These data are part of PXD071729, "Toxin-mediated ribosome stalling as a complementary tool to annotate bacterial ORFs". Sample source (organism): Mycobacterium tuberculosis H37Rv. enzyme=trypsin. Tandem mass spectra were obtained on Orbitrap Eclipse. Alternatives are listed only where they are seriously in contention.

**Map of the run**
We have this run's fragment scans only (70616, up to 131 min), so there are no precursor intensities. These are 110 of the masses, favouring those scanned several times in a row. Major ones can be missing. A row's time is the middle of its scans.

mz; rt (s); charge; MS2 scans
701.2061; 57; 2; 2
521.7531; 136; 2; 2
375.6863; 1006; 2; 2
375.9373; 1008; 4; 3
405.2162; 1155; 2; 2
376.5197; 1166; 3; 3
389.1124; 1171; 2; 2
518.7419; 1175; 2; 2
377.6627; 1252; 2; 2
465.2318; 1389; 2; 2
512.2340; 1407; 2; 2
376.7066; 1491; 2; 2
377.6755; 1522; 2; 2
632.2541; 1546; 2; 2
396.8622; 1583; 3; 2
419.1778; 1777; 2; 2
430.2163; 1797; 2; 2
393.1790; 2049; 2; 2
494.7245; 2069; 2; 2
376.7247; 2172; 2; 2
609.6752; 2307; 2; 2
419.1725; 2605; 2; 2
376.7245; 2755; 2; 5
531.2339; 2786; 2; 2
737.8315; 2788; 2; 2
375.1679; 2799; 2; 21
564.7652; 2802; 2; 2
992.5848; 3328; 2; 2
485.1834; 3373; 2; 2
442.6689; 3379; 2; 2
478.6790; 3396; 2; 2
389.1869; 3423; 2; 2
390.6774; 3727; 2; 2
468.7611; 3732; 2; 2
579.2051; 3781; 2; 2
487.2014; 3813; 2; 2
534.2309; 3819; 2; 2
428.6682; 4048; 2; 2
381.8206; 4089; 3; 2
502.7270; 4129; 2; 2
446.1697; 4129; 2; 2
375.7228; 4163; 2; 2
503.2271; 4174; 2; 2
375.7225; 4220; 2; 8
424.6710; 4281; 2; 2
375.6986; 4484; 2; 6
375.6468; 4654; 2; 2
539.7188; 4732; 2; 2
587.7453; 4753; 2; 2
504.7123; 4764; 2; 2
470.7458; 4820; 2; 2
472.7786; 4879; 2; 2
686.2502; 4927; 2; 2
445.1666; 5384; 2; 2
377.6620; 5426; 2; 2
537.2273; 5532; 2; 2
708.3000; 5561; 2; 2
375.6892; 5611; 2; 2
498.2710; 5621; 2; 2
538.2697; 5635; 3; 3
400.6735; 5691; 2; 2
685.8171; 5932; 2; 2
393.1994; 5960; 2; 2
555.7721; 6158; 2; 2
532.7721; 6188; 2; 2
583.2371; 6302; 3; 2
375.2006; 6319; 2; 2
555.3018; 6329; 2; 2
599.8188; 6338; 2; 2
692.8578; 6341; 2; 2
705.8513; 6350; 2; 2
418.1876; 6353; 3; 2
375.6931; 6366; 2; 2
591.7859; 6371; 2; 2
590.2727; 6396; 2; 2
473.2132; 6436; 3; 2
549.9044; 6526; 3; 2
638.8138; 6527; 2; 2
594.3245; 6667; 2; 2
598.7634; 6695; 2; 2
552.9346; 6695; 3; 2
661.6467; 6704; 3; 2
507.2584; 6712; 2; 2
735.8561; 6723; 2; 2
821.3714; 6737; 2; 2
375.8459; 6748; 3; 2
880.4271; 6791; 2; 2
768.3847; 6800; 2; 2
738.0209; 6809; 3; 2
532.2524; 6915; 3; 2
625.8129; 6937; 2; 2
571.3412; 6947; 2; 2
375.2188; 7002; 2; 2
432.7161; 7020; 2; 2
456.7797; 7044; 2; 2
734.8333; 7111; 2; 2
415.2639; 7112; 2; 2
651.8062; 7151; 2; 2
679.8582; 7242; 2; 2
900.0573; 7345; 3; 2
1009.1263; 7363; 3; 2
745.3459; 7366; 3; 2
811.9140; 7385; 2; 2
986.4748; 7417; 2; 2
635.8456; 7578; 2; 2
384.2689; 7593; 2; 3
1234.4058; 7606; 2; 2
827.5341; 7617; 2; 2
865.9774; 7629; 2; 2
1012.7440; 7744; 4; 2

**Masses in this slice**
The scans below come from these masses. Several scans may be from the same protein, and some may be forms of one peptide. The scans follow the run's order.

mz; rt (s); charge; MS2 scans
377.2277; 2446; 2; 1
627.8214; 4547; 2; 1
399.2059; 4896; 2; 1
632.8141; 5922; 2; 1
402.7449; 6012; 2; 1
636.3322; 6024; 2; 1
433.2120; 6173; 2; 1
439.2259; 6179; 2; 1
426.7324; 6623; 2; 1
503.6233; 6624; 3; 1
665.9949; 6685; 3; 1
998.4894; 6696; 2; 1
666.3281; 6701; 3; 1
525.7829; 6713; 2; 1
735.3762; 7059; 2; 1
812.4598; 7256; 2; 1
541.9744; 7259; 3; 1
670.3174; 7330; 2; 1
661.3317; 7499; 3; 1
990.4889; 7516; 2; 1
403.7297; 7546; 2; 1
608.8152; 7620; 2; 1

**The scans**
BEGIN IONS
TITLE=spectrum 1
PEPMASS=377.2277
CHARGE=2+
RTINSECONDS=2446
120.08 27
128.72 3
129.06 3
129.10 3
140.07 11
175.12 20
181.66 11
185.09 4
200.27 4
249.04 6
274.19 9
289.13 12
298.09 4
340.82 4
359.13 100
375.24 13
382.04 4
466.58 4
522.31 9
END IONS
Fragment matches: no assignments
First choice: no reliable match

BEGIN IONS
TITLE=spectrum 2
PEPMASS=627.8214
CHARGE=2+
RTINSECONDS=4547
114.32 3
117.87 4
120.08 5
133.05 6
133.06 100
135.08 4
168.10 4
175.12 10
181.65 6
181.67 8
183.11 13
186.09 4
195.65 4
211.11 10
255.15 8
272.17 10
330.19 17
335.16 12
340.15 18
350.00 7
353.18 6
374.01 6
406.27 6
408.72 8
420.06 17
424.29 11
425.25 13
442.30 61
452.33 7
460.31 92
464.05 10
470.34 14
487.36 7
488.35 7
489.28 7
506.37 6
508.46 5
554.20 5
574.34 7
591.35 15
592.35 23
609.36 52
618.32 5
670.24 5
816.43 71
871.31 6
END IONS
Fragment matches:
816.43  y7
340.15  b3
183.11  a2
175.12  y1
211.11  b2
408.72  y7^2
489.28  y4
618.32  y5
First choice: [Gln->pyro-Glu]-QVEVPTEVSQR
Match confidence: almost certain, 98%
Source protein: Possible exported protein (Rv0633c, P96923)

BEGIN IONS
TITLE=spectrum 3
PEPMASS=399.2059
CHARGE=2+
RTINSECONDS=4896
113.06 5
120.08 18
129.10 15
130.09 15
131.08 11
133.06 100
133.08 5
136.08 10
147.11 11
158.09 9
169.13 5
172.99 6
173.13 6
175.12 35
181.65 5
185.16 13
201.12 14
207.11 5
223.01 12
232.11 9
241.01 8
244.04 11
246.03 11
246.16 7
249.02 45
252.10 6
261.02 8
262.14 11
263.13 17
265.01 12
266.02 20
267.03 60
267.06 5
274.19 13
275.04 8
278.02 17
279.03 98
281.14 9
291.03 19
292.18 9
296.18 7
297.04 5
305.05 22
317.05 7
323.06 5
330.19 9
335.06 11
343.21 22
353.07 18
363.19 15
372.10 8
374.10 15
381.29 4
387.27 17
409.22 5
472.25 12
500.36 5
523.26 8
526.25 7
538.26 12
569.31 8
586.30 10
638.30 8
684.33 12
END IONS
Fragment matches:
363.19  y3
129.10  y1-H2O
130.09  y1-NH3
201.12  b2
684.33  y6
262.14  y2
147.11  y1
136.08  immonium Y
526.25  y4
173.13  a2
First choice: LSAYTDK
Match confidence: highly likely, 90%
Source protein: Methionine--tRNA ligase (metG, P9WFU5)

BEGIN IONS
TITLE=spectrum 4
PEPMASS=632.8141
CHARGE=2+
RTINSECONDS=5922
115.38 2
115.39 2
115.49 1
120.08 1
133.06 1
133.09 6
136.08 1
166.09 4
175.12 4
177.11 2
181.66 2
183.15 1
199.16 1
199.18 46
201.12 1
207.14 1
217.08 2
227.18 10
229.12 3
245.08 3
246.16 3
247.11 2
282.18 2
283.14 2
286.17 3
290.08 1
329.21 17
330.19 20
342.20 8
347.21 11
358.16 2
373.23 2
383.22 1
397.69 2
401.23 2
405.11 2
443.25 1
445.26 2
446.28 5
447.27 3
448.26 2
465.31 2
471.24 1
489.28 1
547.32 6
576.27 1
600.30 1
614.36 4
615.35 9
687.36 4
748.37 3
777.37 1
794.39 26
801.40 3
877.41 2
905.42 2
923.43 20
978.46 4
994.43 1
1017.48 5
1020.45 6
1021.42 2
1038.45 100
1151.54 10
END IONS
Fragment matches:
1038.45  y9
199.18  a2
794.39  y7
923.43  y8
1151.54  y10
227.18  b2
342.20  b3
1020.45  y9-H2O
547.32  y5
446.28  y4
175.12  y1
245.08  internal DE
246.16  y2
229.12  internal ID
397.69  y7^2
905.42  y8-H2O
358.16  internal IDE
1021.42  y9-NH3
217.08  internal DE-CO
405.11  internal DEC[Carbamidomethyl]
576.27  y10^2
290.08  internal EC[Carbamidomethyl]
201.12  internal TV
First choice: IIDEC[Carbamidomethyl]STVTAR
Match confidence: almost certain, 99%
Source protein: Putative citrate synthase 2 (citA, P9WPD3)

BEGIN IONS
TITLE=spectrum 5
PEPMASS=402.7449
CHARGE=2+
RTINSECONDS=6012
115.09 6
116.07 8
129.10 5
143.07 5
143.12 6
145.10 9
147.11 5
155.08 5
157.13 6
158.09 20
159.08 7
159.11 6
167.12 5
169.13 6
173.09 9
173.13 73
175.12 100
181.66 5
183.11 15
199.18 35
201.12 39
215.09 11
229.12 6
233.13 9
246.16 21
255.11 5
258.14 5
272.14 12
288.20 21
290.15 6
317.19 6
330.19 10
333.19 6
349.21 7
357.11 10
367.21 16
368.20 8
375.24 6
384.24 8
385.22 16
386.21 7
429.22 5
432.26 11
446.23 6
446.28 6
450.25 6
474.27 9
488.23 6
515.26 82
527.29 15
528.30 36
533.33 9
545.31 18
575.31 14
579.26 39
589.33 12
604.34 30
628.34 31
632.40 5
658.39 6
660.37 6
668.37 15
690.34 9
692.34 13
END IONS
Fragment matches:
145.10  a2
533.33  y5
173.09  b2
349.21  y3
658.39  b7
632.40  y6
129.10  y1-H2O
147.11  y1
155.08  b2-H2O
First choice: ATVLATTK
Match confidence: highly likely, 90%
Source protein: Uncharacterized protein Rv1366 (Rv1366, P9WLZ5)

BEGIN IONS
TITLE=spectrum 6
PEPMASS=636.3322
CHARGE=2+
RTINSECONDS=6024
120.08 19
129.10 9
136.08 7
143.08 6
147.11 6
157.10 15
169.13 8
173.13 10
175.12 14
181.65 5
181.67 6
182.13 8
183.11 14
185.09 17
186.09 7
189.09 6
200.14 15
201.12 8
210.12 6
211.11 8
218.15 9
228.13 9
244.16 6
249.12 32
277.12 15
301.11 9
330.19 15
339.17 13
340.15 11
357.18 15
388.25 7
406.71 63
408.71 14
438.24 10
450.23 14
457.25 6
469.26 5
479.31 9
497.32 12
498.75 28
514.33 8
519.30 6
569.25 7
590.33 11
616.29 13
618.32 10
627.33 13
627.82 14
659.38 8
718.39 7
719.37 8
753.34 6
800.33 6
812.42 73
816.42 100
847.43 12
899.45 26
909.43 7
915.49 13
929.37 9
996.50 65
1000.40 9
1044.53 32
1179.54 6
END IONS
Against scan 2, the neutral mass is about 17.02 Da heavier. Recurring here: scan 2's y1, y5, y7 and y7^2. Moved by the same mass: scan 2's b2 to 228.13, b3 to 357.18.
Fragment matches:
816.42  y7
1044.53  y9
357.18  b3
200.14  a2
175.12  y1
627.82  p-NH3^2
408.71  y7^2
627.33  p-H2O^2
915.49  y8
339.17  b3-H2O
340.15  b3-NH3
618.32  y5
438.24  b4-H2O
228.13  b2
719.37  y6
211.11  b2-NH3
210.12  b2-H2O
First choice: QVEVPTEVSQR
Match confidence: almost certain, 99%
Source protein: Possible exported protein (Rv0633c, P96923)
Likely co-fragmented peptide: FEPSPVEDQPK (2+), giving y1 147.11, y2 244.16, b2 277.12, y5 616.29, y7 812.42, y8 899.45, y9 996.50

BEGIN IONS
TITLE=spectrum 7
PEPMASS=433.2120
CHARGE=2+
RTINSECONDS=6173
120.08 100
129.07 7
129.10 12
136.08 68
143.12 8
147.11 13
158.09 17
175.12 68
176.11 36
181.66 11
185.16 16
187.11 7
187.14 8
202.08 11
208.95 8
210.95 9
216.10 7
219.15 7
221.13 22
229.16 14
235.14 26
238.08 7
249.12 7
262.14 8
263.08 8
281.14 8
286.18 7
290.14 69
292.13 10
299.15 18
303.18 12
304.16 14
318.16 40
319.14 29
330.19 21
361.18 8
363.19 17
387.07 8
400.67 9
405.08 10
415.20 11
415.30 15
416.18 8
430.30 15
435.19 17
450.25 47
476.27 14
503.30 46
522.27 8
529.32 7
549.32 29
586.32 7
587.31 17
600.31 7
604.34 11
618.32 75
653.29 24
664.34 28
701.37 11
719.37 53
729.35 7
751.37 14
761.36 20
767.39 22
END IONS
Fragment matches:
120.08  immonium F
175.12  y1
450.25  y3
549.32  y4
664.34  y5
158.09  y1-NH3
751.37  y6
303.18  y2
202.08  b2
First choice: NSDVFQR
Match confidence: almost certain, 99%
Source protein: Methionine--tRNA ligase (metG, P9WFU5)

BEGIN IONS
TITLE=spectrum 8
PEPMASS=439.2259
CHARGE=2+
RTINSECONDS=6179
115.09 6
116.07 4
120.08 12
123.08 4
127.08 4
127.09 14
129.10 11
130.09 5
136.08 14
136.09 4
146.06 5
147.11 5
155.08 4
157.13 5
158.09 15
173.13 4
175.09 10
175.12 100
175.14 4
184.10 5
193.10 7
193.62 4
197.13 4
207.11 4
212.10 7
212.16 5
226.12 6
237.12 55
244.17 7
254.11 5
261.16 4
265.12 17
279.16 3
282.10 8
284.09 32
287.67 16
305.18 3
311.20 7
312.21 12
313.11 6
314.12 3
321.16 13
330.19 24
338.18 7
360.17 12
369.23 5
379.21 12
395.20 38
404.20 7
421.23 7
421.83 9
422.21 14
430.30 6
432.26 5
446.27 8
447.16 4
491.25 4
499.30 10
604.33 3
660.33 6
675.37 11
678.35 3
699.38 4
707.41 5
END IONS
Fragment matches:
237.12  y5-H2O^2
129.10  y1-H2O
675.37  y7
175.09  a2
338.18  y7^2
147.11  y1
130.09  y1-NH3
491.25  y5
305.18  y3
604.33  y6
First choice: AMALGEASK
Match confidence: almost certain, 98%
Source protein: Uncharacterized protein Rv1366 (Rv1366, P9WLZ5)

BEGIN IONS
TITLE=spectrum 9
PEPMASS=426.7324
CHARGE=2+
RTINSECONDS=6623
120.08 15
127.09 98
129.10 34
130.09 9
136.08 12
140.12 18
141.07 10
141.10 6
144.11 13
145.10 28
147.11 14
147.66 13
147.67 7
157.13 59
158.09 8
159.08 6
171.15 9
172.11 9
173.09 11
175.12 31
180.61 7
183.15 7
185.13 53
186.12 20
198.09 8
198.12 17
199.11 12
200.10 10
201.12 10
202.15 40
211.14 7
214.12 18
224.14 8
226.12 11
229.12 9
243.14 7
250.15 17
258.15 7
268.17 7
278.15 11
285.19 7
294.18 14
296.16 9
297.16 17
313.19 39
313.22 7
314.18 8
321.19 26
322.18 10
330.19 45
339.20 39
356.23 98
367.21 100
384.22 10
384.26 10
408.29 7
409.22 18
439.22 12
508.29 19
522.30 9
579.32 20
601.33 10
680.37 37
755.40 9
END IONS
Fragment matches:
367.21  y7-H2O^2
680.37  y6
175.12  y1
145.10  a2
579.32  y5
508.29  y4
409.22  y3
120.08  immonium F
173.09  b2
158.09  y1-NH3
First choice: TATAVFSR
Match confidence: almost certain, 99%
Source protein: Trehalose transport system permease protein SugA (sugA, P9WG03)

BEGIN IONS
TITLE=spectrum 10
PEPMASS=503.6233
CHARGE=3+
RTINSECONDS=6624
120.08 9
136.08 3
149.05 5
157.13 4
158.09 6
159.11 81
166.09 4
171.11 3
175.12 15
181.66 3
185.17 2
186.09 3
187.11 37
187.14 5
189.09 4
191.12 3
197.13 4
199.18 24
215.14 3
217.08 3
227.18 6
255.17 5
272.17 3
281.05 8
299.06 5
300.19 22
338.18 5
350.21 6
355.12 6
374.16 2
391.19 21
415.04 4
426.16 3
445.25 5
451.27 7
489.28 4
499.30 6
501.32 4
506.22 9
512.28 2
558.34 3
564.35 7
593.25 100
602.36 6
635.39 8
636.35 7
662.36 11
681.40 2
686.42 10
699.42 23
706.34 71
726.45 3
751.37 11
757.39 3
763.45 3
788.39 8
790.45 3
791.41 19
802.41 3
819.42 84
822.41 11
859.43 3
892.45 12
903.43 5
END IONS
Fragment matches:
699.42  y7
175.12  y1
636.35  b8-H2O
158.09  y1-NH3
602.36  y6
350.21  y7^2
501.32  y5
171.11  b2
681.40  y7-H2O
512.28  b6
First choice: VAQAAAAAGVPTAALAR
Match confidence: highly likely, 90%
Source protein: Methionine--tRNA ligase (metG, P9WFU5)
Likely co-fragmented peptide: SVLISDSER (2+), giving b2 187.11, b3 300.19, y3 391.19, y4 506.22, y5 593.25, y6 706.34, y7 819.42

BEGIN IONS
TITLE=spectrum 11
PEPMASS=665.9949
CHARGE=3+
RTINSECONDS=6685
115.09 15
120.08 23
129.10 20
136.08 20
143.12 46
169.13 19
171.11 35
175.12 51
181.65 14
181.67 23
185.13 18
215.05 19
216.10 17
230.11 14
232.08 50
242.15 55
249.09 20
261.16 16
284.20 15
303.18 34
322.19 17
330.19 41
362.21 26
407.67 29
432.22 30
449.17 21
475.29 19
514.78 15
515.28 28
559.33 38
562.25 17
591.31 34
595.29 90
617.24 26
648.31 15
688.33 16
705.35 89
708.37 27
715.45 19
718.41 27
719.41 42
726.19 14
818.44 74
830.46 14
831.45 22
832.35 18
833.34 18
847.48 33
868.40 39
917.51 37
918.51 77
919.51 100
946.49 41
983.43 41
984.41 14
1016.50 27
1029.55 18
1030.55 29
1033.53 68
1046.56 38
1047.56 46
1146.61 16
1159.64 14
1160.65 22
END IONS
Fragment matches:
705.35  y6
818.44  y7
1033.53  y9
175.12  y1
946.49  y8
591.31  y5
1016.50  y9-NH3
449.17  b4
249.09  b2
832.35  b8-H2O
833.34  b8-NH3
562.25  b5
688.33  y6-NH3
1146.61  y10
First choice: TM[Oxidation]AELNSSLSQLNSTVER
Match confidence: almost certain, 99%
Source protein: ATPase (Rv1444c, O06815)
Likely co-fragmented peptide: AVLQAQGSVLTNK (2+), giving b2 171.11, y2 261.16, b3 284.20, y3 362.21, y4 475.29, y7 718.41, y9 917.51

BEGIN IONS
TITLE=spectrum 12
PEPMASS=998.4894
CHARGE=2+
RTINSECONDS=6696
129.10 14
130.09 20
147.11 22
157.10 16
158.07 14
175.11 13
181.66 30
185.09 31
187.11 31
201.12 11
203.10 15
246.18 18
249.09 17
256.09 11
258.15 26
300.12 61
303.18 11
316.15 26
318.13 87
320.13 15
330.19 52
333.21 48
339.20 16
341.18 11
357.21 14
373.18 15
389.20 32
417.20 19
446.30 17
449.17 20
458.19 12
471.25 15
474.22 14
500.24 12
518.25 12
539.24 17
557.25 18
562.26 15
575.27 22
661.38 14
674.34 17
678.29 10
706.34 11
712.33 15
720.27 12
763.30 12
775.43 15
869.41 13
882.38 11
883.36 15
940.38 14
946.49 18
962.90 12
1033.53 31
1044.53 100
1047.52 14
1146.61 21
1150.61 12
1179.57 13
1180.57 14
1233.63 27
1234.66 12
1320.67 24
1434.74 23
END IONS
Same neutral mass as scan 11, in a different charge state and at about the same time. Recurring here: that scan's b2, b4, b5, y8, y9 and y10.
Fragment matches:
1033.53  y9
185.09  b2-CH4SO
1233.63  y11
1320.67  y12
1434.74  y13
1146.61  y10
449.17  b4
946.49  y8
249.09  b2
320.13  b3
562.26  b5
First choice: TM[Oxidation]AELNSSLSQLNSTVER
Match confidence: almost certain, 99%
Source protein: ATPase (Rv1444c, O06815)

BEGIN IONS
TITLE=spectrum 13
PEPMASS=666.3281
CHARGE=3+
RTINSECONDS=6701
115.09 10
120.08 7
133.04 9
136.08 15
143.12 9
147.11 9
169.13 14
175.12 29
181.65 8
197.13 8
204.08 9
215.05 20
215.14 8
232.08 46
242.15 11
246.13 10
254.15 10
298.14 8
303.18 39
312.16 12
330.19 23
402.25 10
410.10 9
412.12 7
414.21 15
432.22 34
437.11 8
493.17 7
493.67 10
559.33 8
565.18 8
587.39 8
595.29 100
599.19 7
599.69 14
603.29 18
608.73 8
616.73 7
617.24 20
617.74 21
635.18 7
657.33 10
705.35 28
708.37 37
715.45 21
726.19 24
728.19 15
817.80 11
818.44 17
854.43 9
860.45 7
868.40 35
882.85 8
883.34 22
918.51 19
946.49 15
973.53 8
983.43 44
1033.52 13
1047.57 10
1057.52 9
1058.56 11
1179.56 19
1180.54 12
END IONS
Fragment matches:
175.12  y1
705.35  y6
818.44  y7
946.49  y8
1033.52  y9
First choice: TM[Oxidation]AELNSSLSQLNSTVER at M+1
Match confidence: highly likely, 90%
Source protein: ATPase (Rv1444c, O06815)

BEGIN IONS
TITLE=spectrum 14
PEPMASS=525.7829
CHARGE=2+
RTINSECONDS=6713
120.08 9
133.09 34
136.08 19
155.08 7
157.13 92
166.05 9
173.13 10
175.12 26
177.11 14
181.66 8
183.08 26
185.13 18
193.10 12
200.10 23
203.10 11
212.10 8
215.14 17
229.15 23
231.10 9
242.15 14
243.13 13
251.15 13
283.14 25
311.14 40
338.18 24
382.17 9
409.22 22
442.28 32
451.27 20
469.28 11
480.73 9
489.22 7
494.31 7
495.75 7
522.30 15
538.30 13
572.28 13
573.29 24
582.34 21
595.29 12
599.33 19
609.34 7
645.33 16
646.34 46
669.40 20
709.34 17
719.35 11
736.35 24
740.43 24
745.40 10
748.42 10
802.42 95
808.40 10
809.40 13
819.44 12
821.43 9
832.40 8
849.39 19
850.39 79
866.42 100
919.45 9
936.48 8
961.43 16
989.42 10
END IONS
Fragment matches:
311.14  b4
183.08  b2
283.14  a4
740.43  y7
451.27  y4-H2O
669.40  y6
469.28  y4
719.35  b8
382.17  b5
166.05  b2-NH3
212.10  a3
155.08  a2
First choice: [Gln->pyro-Glu]-QAGAASLHLSL
Match confidence: highly likely, 90%
Source protein: Ribulose-phosphate 3-epimerase (rpe, P9WI51)

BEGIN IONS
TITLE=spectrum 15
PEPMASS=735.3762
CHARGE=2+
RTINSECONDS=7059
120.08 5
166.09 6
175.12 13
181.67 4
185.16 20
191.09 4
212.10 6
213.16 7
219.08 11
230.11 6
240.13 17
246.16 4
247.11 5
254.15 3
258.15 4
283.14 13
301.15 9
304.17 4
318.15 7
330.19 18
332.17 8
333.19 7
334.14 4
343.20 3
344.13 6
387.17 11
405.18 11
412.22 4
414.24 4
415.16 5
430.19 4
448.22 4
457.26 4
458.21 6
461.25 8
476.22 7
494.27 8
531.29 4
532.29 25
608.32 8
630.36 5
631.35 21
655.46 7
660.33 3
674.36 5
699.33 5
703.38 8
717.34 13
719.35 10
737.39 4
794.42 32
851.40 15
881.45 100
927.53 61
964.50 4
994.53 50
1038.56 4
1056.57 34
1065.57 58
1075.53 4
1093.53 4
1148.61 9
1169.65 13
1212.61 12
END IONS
Fragment matches:
881.45  y8
1065.57  y10
994.53  y9
794.42  y7
532.29  y5
631.35  y6
240.13  b3-H2O
175.12  y1
1212.61  y11
387.17  b4-H2O
405.18  b4
219.08  internal M[Oxidation]A
1148.61  y11-CH4SO
332.17  internal M[Oxidation]AL
461.25  y4
703.38  p-CH4SO^2
333.19  y3
476.22  b5
318.15  internal VM[Oxidation]A
458.21  b5-H2O
247.11  internal VM[Oxidation]
334.14  internal SVM[Oxidation]
191.09  internal M[Oxidation]A-CO
246.16  y2
448.22  a5
412.22  b5-CH4SO
258.15  b3
First choice: ASVM[Oxidation]ALSYVAQSAR
Match confidence: almost certain, 99%
Source protein: Putative citrate synthase 2 (citA, P9WPD3)
Likely co-fragmented peptide: AASAIEPTVNVIER (2+), giving b3 230.11, b4 301.15, b5 414.24, y5 630.36, y8 927.53, y9 1056.57, y10 1169.65

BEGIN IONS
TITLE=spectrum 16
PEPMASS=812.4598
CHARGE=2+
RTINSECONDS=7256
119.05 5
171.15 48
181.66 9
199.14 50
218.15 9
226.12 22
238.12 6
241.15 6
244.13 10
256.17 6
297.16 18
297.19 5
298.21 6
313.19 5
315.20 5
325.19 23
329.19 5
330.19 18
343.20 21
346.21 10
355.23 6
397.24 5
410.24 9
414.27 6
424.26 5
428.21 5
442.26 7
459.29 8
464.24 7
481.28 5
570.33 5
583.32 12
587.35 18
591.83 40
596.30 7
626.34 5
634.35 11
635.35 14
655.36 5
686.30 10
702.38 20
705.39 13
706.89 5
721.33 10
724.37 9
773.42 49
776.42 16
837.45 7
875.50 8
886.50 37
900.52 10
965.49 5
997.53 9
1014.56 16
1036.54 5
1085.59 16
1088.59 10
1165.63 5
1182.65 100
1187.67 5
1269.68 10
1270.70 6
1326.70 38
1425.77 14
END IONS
Fragment matches:
1182.65  y11
199.14  b2
773.42  y7
171.15  a2
591.83  y11^2
1326.70  y13
886.50  y8
226.12  internal VGS-H2O
343.20  internal VVGS
702.38  y6
297.16  internal PAQ
587.35  y5
1014.56  y9
1085.59  y10
635.35  y12^2
1425.77  y14
583.32  y11-NH3^2
1269.68  y12
346.21  y3
244.13  internal VGS
218.15  y2
410.24  internal PAQI
997.53  y9-NH3
459.29  y4
596.30  internal PAQIAD
442.26  b5
256.17  internal VVG
414.27  a5
355.23  b4
298.21  b3
626.34  y12-H2O^2
1165.63  b12
481.28  internal PAQIA
424.26  b5-H2O
428.21  internal QIAD
313.19  internal AQI
570.33  y5-NH3
329.19  y3-NH3
First choice: VVVGSPAQIADQIQAK
Match confidence: almost certain, 99%
Source protein: Oxidoreductase (rutA_3, A0A655I1I2)

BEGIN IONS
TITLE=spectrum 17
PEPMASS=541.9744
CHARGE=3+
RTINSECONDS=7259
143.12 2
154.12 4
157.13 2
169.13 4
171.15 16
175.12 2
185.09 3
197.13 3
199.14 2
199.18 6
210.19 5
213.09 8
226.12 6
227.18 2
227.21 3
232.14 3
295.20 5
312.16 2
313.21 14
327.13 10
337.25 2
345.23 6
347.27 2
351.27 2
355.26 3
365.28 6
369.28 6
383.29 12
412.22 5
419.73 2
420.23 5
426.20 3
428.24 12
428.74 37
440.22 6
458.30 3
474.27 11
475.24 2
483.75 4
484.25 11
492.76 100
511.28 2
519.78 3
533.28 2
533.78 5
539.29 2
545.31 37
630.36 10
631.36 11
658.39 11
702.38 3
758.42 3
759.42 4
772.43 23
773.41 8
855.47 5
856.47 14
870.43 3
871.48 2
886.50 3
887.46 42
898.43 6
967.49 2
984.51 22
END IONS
The same neutral mass as scan 16, at another charge and at about the same time. The peaks in common include that scan's b2, y6, y7 and y8.
Fragment matches:
171.15  a2
773.41  y7
702.38  y6
886.50  y8
199.14  b2
First choice: VVVGSPAQIADQIQAK
Match confidence: highly likely, 90%
Source protein: Oxidoreductase (rutA_3, A0A655I1I2)
Likely co-fragmented peptide: VPDNLAELGR (2+), giving y1 175.12, b2 197.13, y2 232.14, b3 312.16, y3 345.23, b4 426.20, y4 474.27, y5 545.31, y6 658.39, y7 772.43, y8 887.46, y9 984.51

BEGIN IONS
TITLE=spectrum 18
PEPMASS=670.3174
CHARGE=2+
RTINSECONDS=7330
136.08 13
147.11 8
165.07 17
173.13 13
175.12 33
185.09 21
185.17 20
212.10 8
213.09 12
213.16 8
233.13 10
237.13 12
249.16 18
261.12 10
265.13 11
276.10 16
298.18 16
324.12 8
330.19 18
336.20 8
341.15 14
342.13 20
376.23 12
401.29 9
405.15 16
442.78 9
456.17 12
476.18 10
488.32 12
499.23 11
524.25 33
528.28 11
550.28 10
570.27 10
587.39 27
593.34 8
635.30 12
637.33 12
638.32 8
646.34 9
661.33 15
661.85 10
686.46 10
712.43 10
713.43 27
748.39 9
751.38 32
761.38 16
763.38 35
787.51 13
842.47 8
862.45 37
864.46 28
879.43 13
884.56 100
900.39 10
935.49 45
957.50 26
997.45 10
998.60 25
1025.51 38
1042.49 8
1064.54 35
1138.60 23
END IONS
Fragment matches:
935.49  y8
1064.54  y9
175.12  y1
524.25  y4
751.38  y6
864.46  y7
276.10  b2
405.15  b3
341.15  b3-CH4SO
637.33  y5
476.18  b4
638.32  p-CH4SO^2
212.10  b2-CH4SO
First choice: M[Oxidation]QEALNISFDR
Match confidence: almost certain, 99%
Source protein: Methionine--tRNA ligase (metG, P9WFU5)
Likely co-fragmented peptide: DPENPTVVLTVR (2+), giving b2 213.09, b3 342.13, b4 456.17, y4 488.32, y5 587.39, y6 686.46, y7 787.51, y8 884.56, y9 998.60

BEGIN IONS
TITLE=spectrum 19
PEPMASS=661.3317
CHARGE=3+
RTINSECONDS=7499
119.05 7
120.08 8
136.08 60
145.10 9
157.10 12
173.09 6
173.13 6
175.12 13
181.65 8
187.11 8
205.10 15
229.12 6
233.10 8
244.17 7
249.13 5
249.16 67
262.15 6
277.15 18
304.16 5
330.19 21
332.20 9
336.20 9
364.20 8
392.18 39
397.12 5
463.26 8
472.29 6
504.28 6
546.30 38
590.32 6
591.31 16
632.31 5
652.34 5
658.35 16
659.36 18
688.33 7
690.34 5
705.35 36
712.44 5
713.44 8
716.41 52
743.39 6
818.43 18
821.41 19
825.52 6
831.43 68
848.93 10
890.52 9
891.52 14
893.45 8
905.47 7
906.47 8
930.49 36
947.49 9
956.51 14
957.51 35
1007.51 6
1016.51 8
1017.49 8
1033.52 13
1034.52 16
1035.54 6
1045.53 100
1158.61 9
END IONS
Fragment matches:
705.35  y6
818.43  y7
1034.52  y9 isotope
591.31  y5
205.10  a2
1033.52  y9
175.12  y1
233.10  b2
1016.51  y9-NH3
688.33  y6-NH3
504.28  y4
304.16  y2
652.34  y12-NH3^2
First choice: TMAELNSSLSQLNSTVER at M+2
Match confidence: highly likely, 90%
Source protein: ATPase (Rv1444c, O06815)

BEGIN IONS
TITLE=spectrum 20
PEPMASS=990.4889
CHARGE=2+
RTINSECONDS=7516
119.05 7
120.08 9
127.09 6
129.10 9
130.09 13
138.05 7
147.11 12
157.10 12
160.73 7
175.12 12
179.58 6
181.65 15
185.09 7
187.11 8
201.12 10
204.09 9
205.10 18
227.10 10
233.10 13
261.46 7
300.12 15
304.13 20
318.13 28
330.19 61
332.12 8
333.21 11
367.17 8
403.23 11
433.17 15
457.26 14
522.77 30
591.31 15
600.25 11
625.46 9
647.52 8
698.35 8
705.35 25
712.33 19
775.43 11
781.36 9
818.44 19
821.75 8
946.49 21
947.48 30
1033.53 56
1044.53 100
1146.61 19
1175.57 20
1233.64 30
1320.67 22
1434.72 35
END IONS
Compared with scan 11, this peptide measures about 16.00 Da lighter. Shared peaks include that scan's y1, y5, y6, y7, y8, y9 and y10. Moved by the same mass: scan 11's b2 to 233.10, b4 to 433.17.
Fragment matches:
1033.53  y9
1434.72  y13
1233.64  y11
705.35  y6
1320.67  y12
946.49  y8
304.13  b3
818.44  y7
1146.61  y10
205.10  a2
433.17  b4
591.31  y5
233.10  b2
175.12  y1
403.23  y3
First choice: TMAELNSSLSQLNSTVER
Match confidence: almost certain, 99%
Source protein: ATPase (Rv1444c, O06815)

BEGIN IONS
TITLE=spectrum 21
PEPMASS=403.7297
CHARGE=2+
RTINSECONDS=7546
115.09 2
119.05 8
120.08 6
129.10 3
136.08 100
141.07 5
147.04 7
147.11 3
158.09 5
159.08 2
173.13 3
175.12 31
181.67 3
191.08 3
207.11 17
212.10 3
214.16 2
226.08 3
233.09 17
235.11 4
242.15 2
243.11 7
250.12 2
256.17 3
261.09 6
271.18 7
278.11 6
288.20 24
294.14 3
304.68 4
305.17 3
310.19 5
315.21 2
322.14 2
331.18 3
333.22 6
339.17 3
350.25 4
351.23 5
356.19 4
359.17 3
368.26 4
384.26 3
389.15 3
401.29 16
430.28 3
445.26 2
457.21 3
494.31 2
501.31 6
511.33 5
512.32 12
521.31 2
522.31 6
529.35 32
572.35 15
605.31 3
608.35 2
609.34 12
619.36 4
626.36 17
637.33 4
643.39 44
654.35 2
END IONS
Fragment matches:
136.08  immonium Y
643.39  y6
175.12  y1
207.11  a2
626.36  y6-NH3
572.35  y5
158.09  y1-NH3
235.11  b2
First choice: YANALVR
Match confidence: about even, 50%
Next best: SFAAVGVR, less likely, 5%
The fragments do not clearly separate these candidates.
Source protein: N-acetylmuramoyl-L-alanine amidase Rv3717 (Rv3717, I6Y4D2), if the peptide is right

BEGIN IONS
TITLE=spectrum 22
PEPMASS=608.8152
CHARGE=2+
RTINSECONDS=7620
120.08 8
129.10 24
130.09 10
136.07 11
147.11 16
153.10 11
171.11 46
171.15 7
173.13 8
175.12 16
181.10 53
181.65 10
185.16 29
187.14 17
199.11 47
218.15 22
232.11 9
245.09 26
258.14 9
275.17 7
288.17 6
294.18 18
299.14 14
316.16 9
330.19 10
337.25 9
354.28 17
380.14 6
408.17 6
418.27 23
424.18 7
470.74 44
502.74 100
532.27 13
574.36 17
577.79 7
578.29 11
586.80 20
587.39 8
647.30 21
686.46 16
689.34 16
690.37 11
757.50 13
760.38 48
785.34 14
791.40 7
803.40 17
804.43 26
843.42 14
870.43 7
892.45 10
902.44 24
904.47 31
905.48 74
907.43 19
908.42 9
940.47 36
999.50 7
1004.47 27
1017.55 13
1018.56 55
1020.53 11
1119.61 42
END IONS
Fragment matches:
502.74  y8^2
760.38  y6
470.74  y8-CH4SO^2
940.47  y8-CH4SO
185.16  a2
1004.47  y8
647.30  y5
907.43  y7
175.12  y1
843.42  y7-CH4SO
532.27  y4
First choice: VLPM[Oxidation]LDEVER
Match confidence: almost certain, 99%
Source protein: Putative citrate synthase 2 (citA, P9WPD3)

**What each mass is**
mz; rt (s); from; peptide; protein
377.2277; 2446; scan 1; no label; -
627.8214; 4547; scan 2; [Gln->pyro-Glu]-QVEVPTEVSQR; Possible exported protein (P96923)
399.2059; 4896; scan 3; LSAYTDK; metG
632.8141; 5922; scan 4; IIDEC[Carbamidomethyl]STVTAR; citA
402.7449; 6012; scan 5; ATVLATTK; Rv1366
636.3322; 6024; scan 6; QVEVPTEVSQR; Possible exported protein (P96923)
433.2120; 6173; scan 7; NSDVFQR; metG
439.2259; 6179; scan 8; AMALGEASK; Rv1366
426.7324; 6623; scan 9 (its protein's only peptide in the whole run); TATAVFSR; sugA (rests on one peptide)
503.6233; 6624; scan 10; VAQAAAAAGVPTAALAR; metG
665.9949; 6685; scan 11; TM[Oxidation]AELNSSLSQLNSTVER; ATPase (O06815)
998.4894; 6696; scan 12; TM[Oxidation]AELNSSLSQLNSTVER; ATPase (O06815)
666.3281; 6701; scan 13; TM[Oxidation]AELNSSLSQLNSTVER at M+1; ATPase (O06815)
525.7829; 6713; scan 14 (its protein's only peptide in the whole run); [Gln->pyro-Glu]-QAGAASLHLSL; rpe (rests on one peptide)
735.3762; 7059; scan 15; ASVM[Oxidation]ALSYVAQSAR; citA
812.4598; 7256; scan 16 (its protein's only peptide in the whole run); VVVGSPAQIADQIQAK; Oxidoreductase (A0A655I1I2) (rests on one peptide)
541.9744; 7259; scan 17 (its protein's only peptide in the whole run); VVVGSPAQIADQIQAK; Oxidoreductase (A0A655I1I2) (rests on one peptide)
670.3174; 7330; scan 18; M[Oxidation]QEALNISFDR; metG
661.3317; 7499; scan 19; TMAELNSSLSQLNSTVER at M+2; ATPase (O06815)
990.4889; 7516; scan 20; TMAELNSSLSQLNSTVER; ATPase (O06815)
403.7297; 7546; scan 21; YANALVR (uncertain); Rv3717, if the peptide is right
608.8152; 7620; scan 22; VLPM[Oxidation]LDEVER; citA

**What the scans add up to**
- Scans 3, 7, 10 and 18: 4 peptides of Methionine--tRNA ligase (metG, P9WFU5). These scans cover residues 55-71, 73-90 and 166-172 of its 519 residues.
- Scans 4, 15 and 22: 3 peptides of Putative citrate synthase 2 (citA, P9WPD3). These scans cover residues 115-128, 139-149 and 218-227 of its 373 residues.
- Scans 5 and 8: 2 peptides of Uncharacterized protein Rv1366 (Rv1366, P9WLZ5). These scans cover residues 238-246 and 249-256 of its 273 residues.